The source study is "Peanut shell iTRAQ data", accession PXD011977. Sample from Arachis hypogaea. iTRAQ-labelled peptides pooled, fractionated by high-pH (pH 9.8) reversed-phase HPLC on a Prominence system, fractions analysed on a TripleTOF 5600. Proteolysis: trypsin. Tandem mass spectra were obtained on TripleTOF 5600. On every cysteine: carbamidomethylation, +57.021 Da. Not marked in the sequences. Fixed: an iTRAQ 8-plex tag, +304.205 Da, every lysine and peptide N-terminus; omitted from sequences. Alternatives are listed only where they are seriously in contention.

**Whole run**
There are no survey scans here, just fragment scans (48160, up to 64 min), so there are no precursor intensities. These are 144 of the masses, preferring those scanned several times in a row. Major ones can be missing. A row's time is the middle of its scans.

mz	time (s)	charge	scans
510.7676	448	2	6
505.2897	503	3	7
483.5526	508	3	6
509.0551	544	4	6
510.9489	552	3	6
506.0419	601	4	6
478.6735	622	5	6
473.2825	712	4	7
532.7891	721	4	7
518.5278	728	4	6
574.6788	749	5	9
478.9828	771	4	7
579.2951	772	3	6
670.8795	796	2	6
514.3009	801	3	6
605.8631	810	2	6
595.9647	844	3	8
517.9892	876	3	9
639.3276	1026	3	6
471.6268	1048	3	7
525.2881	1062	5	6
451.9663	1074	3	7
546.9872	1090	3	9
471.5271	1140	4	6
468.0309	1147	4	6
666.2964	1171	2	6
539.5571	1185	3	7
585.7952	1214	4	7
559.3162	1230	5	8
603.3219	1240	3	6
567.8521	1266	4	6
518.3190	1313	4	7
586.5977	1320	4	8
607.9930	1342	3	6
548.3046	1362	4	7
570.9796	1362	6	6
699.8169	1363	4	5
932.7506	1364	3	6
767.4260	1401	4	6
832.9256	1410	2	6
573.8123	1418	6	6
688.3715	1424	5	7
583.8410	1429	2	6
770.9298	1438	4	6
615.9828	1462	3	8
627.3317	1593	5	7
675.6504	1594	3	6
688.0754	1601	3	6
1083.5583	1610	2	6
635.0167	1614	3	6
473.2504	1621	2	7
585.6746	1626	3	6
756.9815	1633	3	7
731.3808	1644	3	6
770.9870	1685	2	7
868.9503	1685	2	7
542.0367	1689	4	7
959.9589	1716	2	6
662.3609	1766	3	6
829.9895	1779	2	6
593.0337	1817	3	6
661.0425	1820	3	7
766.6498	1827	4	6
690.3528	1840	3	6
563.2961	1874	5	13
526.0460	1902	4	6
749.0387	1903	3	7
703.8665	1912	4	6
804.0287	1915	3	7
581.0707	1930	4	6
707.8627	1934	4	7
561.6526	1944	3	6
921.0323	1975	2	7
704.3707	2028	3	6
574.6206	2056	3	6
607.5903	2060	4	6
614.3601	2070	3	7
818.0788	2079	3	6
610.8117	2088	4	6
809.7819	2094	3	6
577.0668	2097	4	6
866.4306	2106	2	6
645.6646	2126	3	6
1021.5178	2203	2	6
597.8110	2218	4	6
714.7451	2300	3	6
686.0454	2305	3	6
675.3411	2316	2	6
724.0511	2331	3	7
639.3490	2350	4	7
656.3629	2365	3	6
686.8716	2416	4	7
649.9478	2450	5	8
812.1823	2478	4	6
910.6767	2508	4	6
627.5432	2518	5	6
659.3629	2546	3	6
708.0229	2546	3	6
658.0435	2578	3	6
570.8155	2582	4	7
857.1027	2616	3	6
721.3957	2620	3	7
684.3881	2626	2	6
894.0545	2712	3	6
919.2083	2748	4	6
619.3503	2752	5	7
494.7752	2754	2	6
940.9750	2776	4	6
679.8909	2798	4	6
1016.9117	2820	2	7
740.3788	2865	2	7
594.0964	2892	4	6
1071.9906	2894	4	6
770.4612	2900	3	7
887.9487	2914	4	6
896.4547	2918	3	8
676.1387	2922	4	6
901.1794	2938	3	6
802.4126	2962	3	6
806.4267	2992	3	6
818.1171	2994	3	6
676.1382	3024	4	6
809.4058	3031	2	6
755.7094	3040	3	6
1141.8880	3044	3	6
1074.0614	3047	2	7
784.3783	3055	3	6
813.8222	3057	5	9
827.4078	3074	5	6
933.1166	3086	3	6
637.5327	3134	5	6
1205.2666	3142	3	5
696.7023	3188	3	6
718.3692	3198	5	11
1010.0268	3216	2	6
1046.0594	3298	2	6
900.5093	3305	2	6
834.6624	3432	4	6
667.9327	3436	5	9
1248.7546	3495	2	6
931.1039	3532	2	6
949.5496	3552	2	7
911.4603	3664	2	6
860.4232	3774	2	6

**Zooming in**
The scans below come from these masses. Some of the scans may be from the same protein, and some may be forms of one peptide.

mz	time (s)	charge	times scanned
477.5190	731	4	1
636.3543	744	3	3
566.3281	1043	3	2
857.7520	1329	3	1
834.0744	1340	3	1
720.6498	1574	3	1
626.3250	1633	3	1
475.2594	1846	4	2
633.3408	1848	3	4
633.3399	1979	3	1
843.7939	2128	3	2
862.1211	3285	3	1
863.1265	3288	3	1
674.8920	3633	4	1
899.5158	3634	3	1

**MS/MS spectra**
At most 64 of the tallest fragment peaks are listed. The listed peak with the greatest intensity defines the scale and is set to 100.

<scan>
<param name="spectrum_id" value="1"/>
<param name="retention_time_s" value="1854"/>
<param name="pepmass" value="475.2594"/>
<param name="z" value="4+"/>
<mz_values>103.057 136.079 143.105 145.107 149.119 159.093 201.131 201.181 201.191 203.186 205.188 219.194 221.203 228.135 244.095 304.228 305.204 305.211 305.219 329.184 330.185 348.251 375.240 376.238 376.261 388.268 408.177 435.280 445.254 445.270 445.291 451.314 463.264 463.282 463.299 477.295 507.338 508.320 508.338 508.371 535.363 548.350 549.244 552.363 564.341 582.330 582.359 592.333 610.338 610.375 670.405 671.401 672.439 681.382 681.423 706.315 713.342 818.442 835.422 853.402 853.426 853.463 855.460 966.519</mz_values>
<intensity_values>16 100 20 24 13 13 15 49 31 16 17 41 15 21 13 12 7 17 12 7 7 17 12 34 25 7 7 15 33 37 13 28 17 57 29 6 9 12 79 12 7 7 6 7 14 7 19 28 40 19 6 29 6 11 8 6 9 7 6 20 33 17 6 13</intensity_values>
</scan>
Interpretation: ASFAGDLNFYGK (confidence 99%)
From: methylmalonate-semialdehyde dehydrogenase (CoA acylating) (Ahy_B03g063331, A0A444ZX37)
Fragment assignments: {"451.314": "y1", "508.338": "y2", "671.401": "y3", "463.282": "b2", "681.382": "b4", "853.426": "b6", "966.519": "b7", "445.270": "b2-H2O", "592.333": "b3-H2O", "835.422": "b6-H2O", "348.251": "a1", "435.280": "a2", "582.359": "a3", "305.211": "cleaved tag"}

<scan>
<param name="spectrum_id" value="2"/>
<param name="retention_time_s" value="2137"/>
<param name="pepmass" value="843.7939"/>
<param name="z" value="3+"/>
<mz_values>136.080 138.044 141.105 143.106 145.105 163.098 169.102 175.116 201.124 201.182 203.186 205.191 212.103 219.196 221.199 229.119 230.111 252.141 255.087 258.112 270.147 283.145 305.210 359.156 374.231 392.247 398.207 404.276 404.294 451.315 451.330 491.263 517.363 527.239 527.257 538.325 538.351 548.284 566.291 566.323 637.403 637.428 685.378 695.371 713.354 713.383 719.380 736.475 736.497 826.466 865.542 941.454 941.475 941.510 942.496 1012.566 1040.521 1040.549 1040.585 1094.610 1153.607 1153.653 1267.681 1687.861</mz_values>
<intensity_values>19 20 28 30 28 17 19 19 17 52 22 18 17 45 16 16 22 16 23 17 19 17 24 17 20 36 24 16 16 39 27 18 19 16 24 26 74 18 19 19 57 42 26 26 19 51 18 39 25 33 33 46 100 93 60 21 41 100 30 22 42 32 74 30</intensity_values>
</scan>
Interpretation: SSSFIDVINPATQEVVSK (confidence 99%)
From: methylmalonate-semialdehyde dehydrogenase (CoA acylating) (Ahy_B03g063331, A0A444ZX37)
Fragment assignments: {"451.315": "y1", "538.351": "y2", "637.428": "y3", "736.497": "y4", "865.542": "y5", "392.247": "b1", "566.323": "b3", "713.383": "b4", "826.466": "b5", "941.475": "b6", "1040.549": "b7", "1153.653": "b8", "1267.681": "b9", "695.371": "b4-H2O", "538.325": "a3", "1012.566": "a7", "270.147": "int PAT", "359.156": "int TQE", "398.207": "int PATQ"}

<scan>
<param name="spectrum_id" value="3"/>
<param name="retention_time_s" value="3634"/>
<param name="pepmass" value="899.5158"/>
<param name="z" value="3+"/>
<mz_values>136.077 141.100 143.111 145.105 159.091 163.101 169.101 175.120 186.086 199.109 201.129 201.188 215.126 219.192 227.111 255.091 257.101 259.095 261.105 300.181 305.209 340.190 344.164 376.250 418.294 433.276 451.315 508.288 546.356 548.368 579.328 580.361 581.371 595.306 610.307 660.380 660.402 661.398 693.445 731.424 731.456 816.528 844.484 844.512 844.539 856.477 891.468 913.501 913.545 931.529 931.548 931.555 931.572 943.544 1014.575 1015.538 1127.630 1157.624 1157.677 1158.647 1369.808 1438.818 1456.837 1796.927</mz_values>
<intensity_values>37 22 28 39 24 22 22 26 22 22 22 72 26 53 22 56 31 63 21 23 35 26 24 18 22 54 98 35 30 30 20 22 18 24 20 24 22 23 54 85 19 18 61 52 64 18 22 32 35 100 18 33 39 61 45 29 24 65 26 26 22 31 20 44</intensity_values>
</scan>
Interpretation: QLNAISPELVSLLASYLEK (confidence 99%)
From: 3-hydroxyisobutyryl-CoA hydrolase (Ahy_A10g050669, A0A445BA00)
Fragment assignments: {"451.315": "y1", "580.361": "y2", "693.445": "y3", "943.544": "y5", "1014.575": "y6", "433.276": "b1", "546.356": "b2", "660.402": "b3", "731.424": "b4", "844.512": "b5", "931.548": "b6", "1157.624": "b8", "1369.808": "b10", "1456.837": "b11", "913.545": "b6-H2O", "1438.818": "b11-H2O", "816.528": "a5", "136.077": "imm. Y"}

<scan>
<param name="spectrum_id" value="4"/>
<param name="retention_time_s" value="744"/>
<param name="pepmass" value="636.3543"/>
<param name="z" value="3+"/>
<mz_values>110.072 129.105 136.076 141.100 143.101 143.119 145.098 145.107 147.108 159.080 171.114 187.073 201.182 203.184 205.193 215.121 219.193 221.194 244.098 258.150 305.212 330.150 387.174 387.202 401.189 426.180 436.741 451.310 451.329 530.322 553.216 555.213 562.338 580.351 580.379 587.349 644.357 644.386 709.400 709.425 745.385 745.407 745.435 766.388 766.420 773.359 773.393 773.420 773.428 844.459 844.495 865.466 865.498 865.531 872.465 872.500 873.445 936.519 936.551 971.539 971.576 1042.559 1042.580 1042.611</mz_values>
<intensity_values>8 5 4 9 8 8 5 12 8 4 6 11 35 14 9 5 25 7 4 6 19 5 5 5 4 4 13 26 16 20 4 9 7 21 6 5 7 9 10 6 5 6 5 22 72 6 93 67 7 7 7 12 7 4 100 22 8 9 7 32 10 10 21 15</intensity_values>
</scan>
Interpretation: PQGGEVVAVGEEK (confidence 99%)
From: 20 kDa chaperonin, chloroplastic (Ahy_B03g065281, A0A445A189)
Fragment assignments: {"451.310": "y1", "580.351": "y2", "709.400": "y3", "766.420": "y4", "865.498": "y5", "936.519": "y6", "530.322": "b2", "587.349": "b3", "644.357": "b4", "773.420": "b5", "872.465": "b6", "971.539": "b7", "1042.580": "b8", "562.338": "y2-H2O", "745.407": "a5", "305.212": "cleaved tag"}

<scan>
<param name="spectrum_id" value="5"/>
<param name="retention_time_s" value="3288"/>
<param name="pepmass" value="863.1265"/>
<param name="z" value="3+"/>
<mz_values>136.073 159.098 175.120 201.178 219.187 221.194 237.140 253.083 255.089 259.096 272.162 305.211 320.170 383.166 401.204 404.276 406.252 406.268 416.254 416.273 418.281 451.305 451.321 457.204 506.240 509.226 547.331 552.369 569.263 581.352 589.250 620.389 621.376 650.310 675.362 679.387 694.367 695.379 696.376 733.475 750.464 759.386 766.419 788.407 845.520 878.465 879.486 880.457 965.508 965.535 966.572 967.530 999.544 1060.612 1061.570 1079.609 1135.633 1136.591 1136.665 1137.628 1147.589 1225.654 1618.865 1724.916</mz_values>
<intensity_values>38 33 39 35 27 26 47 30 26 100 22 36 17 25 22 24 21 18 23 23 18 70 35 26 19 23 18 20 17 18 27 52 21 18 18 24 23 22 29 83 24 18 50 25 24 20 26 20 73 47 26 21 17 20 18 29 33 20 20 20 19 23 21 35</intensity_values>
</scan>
Interpretation: TTLIEPTSGNMGISLAFMGALR with an M+3 precursor (confidence 85%); else something else (confidence 15%)
From: Cysteine synthase (Ahy_B02g057294, A0A445ABL5)
Fragment assignments: {"175.120": "y1", "416.254": "y4", "694.367": "y6", "965.535": "y9", "1135.633": "y11", "406.268": "b1", "620.389": "b3", "733.475": "b4", "1060.612": "b7", "1061.570": "y10-NH3", "305.211": "cleaved tag"}

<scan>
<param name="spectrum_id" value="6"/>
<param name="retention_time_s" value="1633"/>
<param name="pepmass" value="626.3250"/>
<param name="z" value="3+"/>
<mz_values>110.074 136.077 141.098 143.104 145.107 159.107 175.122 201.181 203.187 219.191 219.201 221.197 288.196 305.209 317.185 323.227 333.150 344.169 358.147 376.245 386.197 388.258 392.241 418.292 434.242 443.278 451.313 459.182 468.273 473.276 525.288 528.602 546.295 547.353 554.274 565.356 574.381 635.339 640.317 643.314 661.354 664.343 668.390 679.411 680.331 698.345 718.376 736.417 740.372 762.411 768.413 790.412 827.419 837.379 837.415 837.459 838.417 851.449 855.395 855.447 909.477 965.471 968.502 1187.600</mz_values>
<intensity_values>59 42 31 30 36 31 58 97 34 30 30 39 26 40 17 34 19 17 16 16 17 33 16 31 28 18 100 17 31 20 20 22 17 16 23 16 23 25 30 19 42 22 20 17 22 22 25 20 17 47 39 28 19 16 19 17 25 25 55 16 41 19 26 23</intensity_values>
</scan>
Interpretation: YGN(+0.98)GASIFTTSGVAAR (confidence 80%); else something else (confidence 20%)
From: methylmalonate-semialdehyde dehydrogenase (CoA acylating) (Ahy_B03g063331, A0A444ZX37), if the peptide is right
Fragment assignments: {"175.122": "y1", "317.185": "y3", "473.276": "y5", "661.354": "y7", "762.411": "y8", "909.477": "y9", "468.273": "b1", "525.288": "b2", "640.317": "b3", "855.395": "b6", "968.502": "b7", "546.295": "y11-H2O²⁺", "680.331": "b4-NH3", "837.415": "b6-H2O", "827.419": "a6", "136.077": "imm. Y", "305.209": "cleaved tag"}

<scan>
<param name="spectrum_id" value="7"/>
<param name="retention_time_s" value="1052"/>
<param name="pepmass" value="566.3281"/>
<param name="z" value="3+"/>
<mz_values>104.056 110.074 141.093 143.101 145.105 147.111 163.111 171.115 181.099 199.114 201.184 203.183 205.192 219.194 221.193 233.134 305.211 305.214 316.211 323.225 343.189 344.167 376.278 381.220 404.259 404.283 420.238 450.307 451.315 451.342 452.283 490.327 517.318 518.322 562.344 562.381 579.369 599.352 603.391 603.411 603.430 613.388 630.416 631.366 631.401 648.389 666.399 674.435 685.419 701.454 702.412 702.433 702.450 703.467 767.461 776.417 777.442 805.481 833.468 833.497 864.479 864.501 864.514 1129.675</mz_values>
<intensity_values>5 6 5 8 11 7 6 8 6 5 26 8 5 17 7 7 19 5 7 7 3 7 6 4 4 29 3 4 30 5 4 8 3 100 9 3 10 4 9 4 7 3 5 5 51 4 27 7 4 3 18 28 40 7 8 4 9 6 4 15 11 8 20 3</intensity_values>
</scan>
Interpretation: VNLAMPTSQK (confidence 99%)
From: methylmalonate-semialdehyde dehydrogenase (CoA acylating) (Ahy_B03g063331, A0A444ZX37)
Fragment assignments: {"451.315": "y1", "579.369": "y2", "666.399": "y3", "767.461": "y4", "864.514": "y5", "404.283": "b1", "518.322": "b2", "631.401": "b3", "702.450": "b4", "833.497": "b5", "562.344": "y2-NH3", "648.389": "y3-H2O", "613.388": "b3-H2O", "685.419": "b4-NH3", "490.327": "a2", "603.411": "a3", "305.214": "cleaved tag"}

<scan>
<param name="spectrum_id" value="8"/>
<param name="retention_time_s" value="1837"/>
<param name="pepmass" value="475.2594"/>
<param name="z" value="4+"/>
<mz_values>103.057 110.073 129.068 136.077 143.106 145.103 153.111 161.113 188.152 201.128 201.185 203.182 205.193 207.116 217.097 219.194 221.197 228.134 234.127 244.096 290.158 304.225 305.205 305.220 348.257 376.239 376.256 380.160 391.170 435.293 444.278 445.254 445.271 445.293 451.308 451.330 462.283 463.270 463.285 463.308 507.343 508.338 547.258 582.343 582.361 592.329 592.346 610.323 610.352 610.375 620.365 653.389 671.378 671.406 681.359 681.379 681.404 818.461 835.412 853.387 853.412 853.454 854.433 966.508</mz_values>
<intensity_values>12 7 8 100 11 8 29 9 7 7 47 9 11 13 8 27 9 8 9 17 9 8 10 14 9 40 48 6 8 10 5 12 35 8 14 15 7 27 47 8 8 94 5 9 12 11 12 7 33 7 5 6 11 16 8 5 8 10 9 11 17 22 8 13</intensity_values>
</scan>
Same precursor as scan 1 and at about the same time. Recurring here: scan 1's b2, b4, b7, y2 and y3.
Interpretation: ASFAGDLNFYGK (confidence 99%)
From: methylmalonate-semialdehyde dehydrogenase (CoA acylating) (Ahy_B03g063331, A0A444ZX37)
Fragment assignments: {"508.338": "y2", "671.406": "y3", "818.461": "y4", "376.256": "b1", "463.285": "b2", "610.352": "b3", "681.379": "b4", "966.508": "b7", "653.389": "y3-H2O", "445.271": "b2-H2O", "592.346": "b3-H2O", "835.412": "b6-H2O", "348.257": "a1", "435.293": "a2", "582.361": "a3", "129.068": "int AG", "228.134": "int LN", "136.077": "imm. Y"}

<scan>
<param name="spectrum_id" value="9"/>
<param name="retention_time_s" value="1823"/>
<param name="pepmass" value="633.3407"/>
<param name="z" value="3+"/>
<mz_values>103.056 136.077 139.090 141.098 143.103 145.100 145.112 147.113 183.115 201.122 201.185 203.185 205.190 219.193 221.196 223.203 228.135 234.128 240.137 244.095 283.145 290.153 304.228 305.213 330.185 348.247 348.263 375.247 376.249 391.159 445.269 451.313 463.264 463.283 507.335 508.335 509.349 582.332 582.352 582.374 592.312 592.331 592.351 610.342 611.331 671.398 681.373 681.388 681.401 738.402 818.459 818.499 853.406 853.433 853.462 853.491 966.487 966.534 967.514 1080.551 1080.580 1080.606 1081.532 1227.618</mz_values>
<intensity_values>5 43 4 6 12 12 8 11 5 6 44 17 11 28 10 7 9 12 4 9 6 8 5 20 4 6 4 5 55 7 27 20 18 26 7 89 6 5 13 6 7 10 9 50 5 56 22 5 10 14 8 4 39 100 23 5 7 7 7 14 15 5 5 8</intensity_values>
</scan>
The same neutral mass as scan 1, in a different charge state. The peaks in common include that scan's b2, b4, b6, b7, y1, y2 and y3.
Interpretation: ASFAGDLNFYGK (confidence 99%)
From: methylmalonate-semialdehyde dehydrogenase (CoA acylating) (Ahy_B03g063331, A0A444ZX37)
Fragment assignments: {"451.313": "y1", "508.335": "y2", "671.398": "y3", "818.459": "y4", "376.249": "b1", "463.283": "b2", "610.342": "b3", "681.388": "b4", "738.402": "b5", "853.433": "b6", "966.534": "b7", "1080.551": "b8", "1227.618": "b9", "445.269": "b2-H2O", "592.331": "b3-H2O", "348.247": "a1", "582.352": "a3", "391.159": "int FAGD", "136.077": "imm. Y", "305.213": "cleaved tag"}

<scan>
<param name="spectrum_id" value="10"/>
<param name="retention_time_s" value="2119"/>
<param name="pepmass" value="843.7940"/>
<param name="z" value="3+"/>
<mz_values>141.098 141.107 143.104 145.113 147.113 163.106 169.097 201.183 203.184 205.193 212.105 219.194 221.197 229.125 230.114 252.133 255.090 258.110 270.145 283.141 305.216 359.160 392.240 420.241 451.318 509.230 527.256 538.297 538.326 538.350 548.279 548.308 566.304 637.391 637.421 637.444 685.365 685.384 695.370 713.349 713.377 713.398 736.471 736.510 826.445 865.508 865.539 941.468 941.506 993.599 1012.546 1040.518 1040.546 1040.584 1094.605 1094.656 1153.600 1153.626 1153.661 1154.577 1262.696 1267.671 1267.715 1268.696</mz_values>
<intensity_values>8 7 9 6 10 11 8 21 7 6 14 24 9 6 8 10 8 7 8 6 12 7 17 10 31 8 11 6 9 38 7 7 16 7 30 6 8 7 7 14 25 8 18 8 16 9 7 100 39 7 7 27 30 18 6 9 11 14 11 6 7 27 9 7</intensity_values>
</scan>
The same precursor as scan 2 and at about the same time. The peaks in common include that scan's b1, b4, b7, b9, y1, y2, y3 and y5.
Interpretation: SSSFIDVINPATQEVVSK (confidence 99%)
From: methylmalonate-semialdehyde dehydrogenase (CoA acylating) (Ahy_B03g063331, A0A444ZX37)
Fragment assignments: {"451.318": "y1", "538.350": "y2", "637.421": "y3", "865.539": "y5", "993.599": "y6", "1094.656": "y7", "713.398": "y17³⁺", "392.240": "b1", "566.304": "b3", "713.377": "b4", "941.506": "b6", "1040.546": "b7", "1153.626": "b8", "1267.671": "b9", "548.308": "b3-H2O", "695.370": "b4-H2O", "685.384": "a4", "252.133": "int PAT-H2O", "270.145": "int PAT", "283.141": "int NPA"}

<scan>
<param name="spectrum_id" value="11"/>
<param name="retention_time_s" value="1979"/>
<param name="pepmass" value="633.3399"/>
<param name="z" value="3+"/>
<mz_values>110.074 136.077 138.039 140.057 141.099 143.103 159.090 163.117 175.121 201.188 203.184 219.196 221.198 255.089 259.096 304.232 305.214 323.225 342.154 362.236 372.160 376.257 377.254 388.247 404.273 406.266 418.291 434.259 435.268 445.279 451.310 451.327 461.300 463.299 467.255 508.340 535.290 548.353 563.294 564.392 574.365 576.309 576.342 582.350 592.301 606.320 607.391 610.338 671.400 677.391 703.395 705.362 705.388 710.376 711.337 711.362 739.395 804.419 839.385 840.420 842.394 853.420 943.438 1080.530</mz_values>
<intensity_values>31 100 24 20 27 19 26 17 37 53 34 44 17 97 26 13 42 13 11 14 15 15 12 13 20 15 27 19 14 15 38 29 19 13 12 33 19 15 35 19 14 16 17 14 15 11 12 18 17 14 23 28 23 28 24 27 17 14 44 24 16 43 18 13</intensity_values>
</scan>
The same precursor as scan 9, but 3 min later. Recurring here: scan 9's b6, y2 and y3.
Interpretation: ASFAGDLNFYGK (confidence 90%)
From: methylmalonate-semialdehyde dehydrogenase (CoA acylating) (Ahy_B03g063331, A0A444ZX37)
Fragment assignments: {"451.327": "y1", "508.340": "y2", "671.400": "y3", "853.420": "b6", "445.279": "b2-H2O", "582.350": "a3", "136.077": "imm. Y", "305.214": "cleaved tag"}

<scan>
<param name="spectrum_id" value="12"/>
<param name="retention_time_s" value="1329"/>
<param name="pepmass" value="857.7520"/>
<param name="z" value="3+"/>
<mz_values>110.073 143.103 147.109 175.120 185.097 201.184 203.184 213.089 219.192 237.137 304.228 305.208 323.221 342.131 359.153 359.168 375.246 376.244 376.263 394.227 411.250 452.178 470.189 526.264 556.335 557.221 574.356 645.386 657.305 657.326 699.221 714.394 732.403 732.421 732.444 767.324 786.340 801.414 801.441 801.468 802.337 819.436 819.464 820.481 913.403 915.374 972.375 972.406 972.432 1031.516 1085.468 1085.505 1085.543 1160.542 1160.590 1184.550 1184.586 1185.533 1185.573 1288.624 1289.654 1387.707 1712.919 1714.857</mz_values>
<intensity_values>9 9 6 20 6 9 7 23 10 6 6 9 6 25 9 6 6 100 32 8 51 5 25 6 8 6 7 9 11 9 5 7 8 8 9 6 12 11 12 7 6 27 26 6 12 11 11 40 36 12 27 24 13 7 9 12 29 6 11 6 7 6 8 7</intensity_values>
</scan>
Interpretation: APTASSPDEQVVIGEEMDHVR (confidence 99%)
From: 3-hydroxyisobutyryl-CoA hydrolase (Ahy_A10g050669, A0A445BA00)
Fragment assignments: {"175.120": "y1", "411.250": "y3", "526.264": "y4", "657.305": "y5", "972.432": "y8", "1085.505": "y9", "1184.586": "y10", "376.244": "b1", "574.356": "b3", "645.386": "b4", "732.421": "b5", "819.464": "b6", "1031.516": "b8", "1160.590": "b9", "1288.624": "b10", "1387.707": "b11", "394.227": "y3-NH3", "556.335": "b3-H2O", "801.441": "b6-H2O", "213.089": "int PD", "237.137": "int HV", "342.131": "int PDE", "470.189": "int PDEQ", "110.073": "imm. H"}

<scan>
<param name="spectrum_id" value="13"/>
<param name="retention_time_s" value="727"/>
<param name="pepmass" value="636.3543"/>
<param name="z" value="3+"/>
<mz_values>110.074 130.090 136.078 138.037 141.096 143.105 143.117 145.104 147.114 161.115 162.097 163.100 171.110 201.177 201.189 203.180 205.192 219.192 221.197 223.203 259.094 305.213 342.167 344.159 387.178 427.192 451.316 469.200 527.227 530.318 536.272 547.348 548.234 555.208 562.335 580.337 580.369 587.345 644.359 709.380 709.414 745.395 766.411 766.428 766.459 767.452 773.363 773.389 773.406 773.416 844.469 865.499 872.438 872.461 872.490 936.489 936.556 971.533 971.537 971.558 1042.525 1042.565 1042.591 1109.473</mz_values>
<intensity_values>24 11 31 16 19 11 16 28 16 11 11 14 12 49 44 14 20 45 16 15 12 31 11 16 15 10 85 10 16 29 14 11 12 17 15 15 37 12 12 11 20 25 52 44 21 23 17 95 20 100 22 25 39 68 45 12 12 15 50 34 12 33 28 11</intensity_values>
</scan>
Same precursor as scan 4 and at about the same time. Recurring here: that scan's b4, b5, b7, b8, y1, y3, y4 and y5.
Interpretation: PQGGEVVAVGEEK (confidence 99%)
From: 20 kDa chaperonin, chloroplastic (Ahy_B03g065281, A0A445A189)
Fragment assignments: {"451.316": "y1", "580.369": "y2", "709.414": "y3", "766.428": "y4", "865.499": "y5", "530.318": "b2", "587.345": "b3", "644.359": "b4", "773.406": "b5", "872.490": "b6", "971.537": "b7", "1042.591": "b8", "305.213": "cleaved tag"}

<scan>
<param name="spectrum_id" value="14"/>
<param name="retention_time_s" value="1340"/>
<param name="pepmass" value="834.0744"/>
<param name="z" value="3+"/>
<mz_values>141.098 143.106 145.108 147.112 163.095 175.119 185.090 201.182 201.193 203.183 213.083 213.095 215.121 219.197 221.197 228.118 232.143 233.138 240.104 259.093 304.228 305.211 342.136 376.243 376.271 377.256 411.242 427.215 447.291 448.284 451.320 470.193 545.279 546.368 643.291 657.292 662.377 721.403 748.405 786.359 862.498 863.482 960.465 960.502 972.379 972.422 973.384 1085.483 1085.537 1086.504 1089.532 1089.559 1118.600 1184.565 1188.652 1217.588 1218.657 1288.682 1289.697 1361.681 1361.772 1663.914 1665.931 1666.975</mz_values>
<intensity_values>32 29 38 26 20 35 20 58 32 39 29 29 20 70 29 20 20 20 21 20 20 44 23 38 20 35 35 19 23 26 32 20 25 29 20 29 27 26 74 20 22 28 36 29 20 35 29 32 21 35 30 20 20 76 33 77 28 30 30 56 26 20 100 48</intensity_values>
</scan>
Against scan 12, this peptide measures about 71.03 Da lighter. Recurring here: that scan's y1, y3, y8, y9 and y10. Shifted by that mass: that scan's b8 to 960.502 (b7 here), b10 to 1217.588 (b9 here).
Interpretation: PTASSPDEQVVIGEEMDHVR (confidence 99%)
From: 3-hydroxyisobutyryl-CoA hydrolase (Ahy_A10g050669, A0A445BA00)
Fragment assignments: {"175.119": "y1", "411.242": "y3", "786.359": "y6", "972.422": "y8", "1085.483": "y9", "1184.565": "y10", "748.405": "b5", "960.502": "b7", "1089.532": "b8", "1217.588": "b9", "305.211": "cleaved tag"}

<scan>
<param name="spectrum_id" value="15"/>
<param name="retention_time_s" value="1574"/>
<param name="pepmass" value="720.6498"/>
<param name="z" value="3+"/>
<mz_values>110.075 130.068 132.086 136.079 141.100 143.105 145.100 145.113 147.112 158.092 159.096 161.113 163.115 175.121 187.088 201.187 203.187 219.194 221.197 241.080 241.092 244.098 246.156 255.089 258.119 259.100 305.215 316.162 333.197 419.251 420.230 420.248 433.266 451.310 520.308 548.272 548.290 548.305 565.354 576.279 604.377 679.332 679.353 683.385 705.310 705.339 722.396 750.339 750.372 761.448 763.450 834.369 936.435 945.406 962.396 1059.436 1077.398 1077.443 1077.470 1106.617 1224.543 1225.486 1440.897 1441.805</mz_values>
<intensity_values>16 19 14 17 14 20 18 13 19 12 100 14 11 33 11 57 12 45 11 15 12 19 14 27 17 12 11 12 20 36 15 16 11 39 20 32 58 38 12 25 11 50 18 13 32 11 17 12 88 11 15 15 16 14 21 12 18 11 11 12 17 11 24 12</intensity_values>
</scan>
Interpretation: NEMAWFDQEENESAR (confidence 99%)
From: ABC transporter B family member (Ahy_A06g028624, A0A445CRE3)
Fragment assignments: {"175.121": "y1", "246.156": "y2", "576.279": "y5", "705.310": "y6", "834.369": "y7", "1077.443": "y9", "419.251": "b1", "548.305": "b2", "679.332": "b3", "750.372": "b4", "158.092": "y1-NH3", "316.162": "y3-NH3", "945.406": "y8-NH3", "1059.436": "y9-H2O", "520.308": "a2", "305.215": "cleaved tag"}

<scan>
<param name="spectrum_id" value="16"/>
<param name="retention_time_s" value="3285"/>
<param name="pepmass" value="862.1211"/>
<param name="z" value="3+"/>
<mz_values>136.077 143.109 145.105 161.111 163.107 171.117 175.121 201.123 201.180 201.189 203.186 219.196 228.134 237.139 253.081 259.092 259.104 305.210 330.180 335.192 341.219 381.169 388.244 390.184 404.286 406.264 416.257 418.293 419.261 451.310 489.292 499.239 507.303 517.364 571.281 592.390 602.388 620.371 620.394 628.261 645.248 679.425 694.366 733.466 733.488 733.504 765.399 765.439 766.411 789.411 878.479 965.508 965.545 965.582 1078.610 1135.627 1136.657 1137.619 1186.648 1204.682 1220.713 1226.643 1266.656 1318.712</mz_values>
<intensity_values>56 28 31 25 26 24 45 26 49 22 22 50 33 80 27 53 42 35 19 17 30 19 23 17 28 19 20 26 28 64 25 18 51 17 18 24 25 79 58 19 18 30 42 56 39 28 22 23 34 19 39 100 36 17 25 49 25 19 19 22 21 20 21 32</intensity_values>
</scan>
Interpretation: TTLIEPTSGNMGISLAFMGALR (confidence 99%)
From: Cysteine synthase (Ahy_B02g057294, A0A445ABL5)
Fragment assignments: {"175.121": "y1", "416.257": "y4", "694.366": "y6", "765.399": "y7", "878.479": "y8", "965.508": "y9", "1078.610": "y10", "1135.627": "y11", "1266.656": "y12", "406.264": "b1", "507.303": "b2", "620.394": "b3", "733.466": "b4", "1204.682": "b9", "1318.712": "b10", "489.292": "b2-H2O", "602.388": "b3-H2O", "1186.648": "b9-H2O", "592.390": "a3", "259.104": "int SGN", "305.210": "cleaved tag"}

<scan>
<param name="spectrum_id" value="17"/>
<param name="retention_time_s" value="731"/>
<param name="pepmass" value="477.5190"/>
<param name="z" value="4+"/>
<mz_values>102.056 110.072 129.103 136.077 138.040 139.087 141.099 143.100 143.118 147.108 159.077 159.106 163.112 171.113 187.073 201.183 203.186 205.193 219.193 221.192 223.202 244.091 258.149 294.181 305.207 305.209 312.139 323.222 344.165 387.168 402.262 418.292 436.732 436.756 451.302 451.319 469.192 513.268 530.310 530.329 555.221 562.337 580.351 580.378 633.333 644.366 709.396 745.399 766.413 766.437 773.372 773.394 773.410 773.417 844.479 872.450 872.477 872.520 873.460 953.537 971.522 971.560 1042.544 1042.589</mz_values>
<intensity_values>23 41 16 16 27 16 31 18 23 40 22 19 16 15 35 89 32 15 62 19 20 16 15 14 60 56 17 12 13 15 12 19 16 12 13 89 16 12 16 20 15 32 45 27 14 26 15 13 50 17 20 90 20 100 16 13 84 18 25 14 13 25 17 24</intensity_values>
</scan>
Same neutral mass as scan 4, in a different charge state and at about the same time. The peaks in common include that scan's b5, b6, b7, b8, y1, y2, y3 and y4.
Interpretation: PQGGEVVAVGEEK (confidence 99%)
From: 20 kDa chaperonin, chloroplastic (Ahy_B03g065281, A0A445A189)
Fragment assignments: {"451.319": "y1", "580.351": "y2", "709.396": "y3", "766.413": "y4", "402.262": "b1", "530.329": "b2", "644.366": "b4", "773.410": "b5", "872.477": "b6", "971.560": "b7", "1042.589": "b8", "953.537": "b7-H2O", "844.479": "a6", "244.091": "int GGE", "102.056": "imm. E"}

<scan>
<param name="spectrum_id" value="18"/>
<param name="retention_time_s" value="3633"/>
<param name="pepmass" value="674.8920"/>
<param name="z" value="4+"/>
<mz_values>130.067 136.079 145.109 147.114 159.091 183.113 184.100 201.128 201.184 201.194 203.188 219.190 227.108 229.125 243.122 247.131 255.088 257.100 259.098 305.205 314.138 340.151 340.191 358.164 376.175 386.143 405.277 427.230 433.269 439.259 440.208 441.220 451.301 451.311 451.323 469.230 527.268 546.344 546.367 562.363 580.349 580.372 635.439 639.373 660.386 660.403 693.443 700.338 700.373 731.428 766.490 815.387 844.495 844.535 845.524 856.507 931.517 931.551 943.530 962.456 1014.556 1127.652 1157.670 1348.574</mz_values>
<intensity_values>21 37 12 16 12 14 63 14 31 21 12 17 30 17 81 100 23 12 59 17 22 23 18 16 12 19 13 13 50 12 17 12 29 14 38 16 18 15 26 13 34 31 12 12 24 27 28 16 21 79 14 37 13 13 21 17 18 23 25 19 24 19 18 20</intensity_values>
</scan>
Same neutral mass as scan 3, in a different charge state and at about the same time. Recurring here: scan 3's b1, b3, b4, b6, y1, y2, y3 and y5.
Interpretation: QLNAISPELVSLLASYLEK (confidence 99%)
From: 3-hydroxyisobutyryl-CoA hydrolase (Ahy_A10g050669, A0A445BA00)
Fragment assignments: {"451.323": "y1", "580.372": "y2", "693.443": "y3", "856.507": "y4", "943.530": "y5", "1127.652": "y7", "433.269": "b1", "660.403": "b3", "731.428": "b4", "844.535": "b5", "931.551": "b6", "405.277": "a1", "639.373": "int PELVSL"}

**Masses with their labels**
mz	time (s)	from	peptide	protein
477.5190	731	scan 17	PQGGEVVAVGEEK	20 kDa chaperonin, chloroplastic (A0A445A189)
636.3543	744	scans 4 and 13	PQGGEVVAVGEEK	20 kDa chaperonin, chloroplastic (A0A445A189)
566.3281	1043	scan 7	VNLAMPTSQK	methylmalonate-semialdehyde dehydrogenase (CoA acylating) (A0A444ZX37)
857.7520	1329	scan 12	APTASSPDEQVVIGEEMDHVR	3-hydroxyisobutyryl-CoA hydrolase (A0A445BA00)
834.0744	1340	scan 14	PTASSPDEQVVIGEEMDHVR	3-hydroxyisobutyryl-CoA hydrolase (A0A445BA00)
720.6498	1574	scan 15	NEMAWFDQEENESAR	ABC transporter B family member (A0A445CRE3)
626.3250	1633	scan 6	YGN(+0.98)GASIFTTSGVAAR (uncertain)	methylmalonate-semialdehyde dehydrogenase (CoA acylating) (A0A444ZX37), if the peptide is right
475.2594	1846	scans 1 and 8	ASFAGDLNFYGK	methylmalonate-semialdehyde dehydrogenase (CoA acylating) (A0A444ZX37)
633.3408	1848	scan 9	ASFAGDLNFYGK	methylmalonate-semialdehyde dehydrogenase (CoA acylating) (A0A444ZX37)
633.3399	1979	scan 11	ASFAGDLNFYGK	methylmalonate-semialdehyde dehydrogenase (CoA acylating) (A0A444ZX37)
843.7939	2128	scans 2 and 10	SSSFIDVINPATQEVVSK	methylmalonate-semialdehyde dehydrogenase (CoA acylating) (A0A444ZX37)
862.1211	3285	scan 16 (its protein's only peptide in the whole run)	TTLIEPTSGNMGISLAFMGALR	Cysteine synthase (A0A445ABL5) (rests on one peptide)
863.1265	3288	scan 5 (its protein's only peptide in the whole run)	TTLIEPTSGNMGISLAFMGALR with an M+3 precursor	Cysteine synthase (A0A445ABL5) (rests on one peptide)
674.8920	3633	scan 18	QLNAISPELVSLLASYLEK	3-hydroxyisobutyryl-CoA hydrolase (A0A445BA00)
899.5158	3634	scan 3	QLNAISPELVSLLASYLEK	3-hydroxyisobutyryl-CoA hydrolase (A0A445BA00)

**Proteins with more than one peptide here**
- Scans 1, 2, 7, 8, 9, 10 and 11: 3 peptides of methylmalonate-semialdehyde dehydrogenase (CoA acylating) (Ahy_B03g063331, A0A444ZX37). These scans cover residues 56-73, 492-503 and 529-538 of its 539 residues. Scan 6 may belong here too.
- Scans 3, 12, 14 and 18: 3 peptides of 3-hydroxyisobutyryl-CoA hydrolase (Ahy_A10g050669, A0A445BA00). These scans cover residues 2-22 and 31-49 of its 385 residues.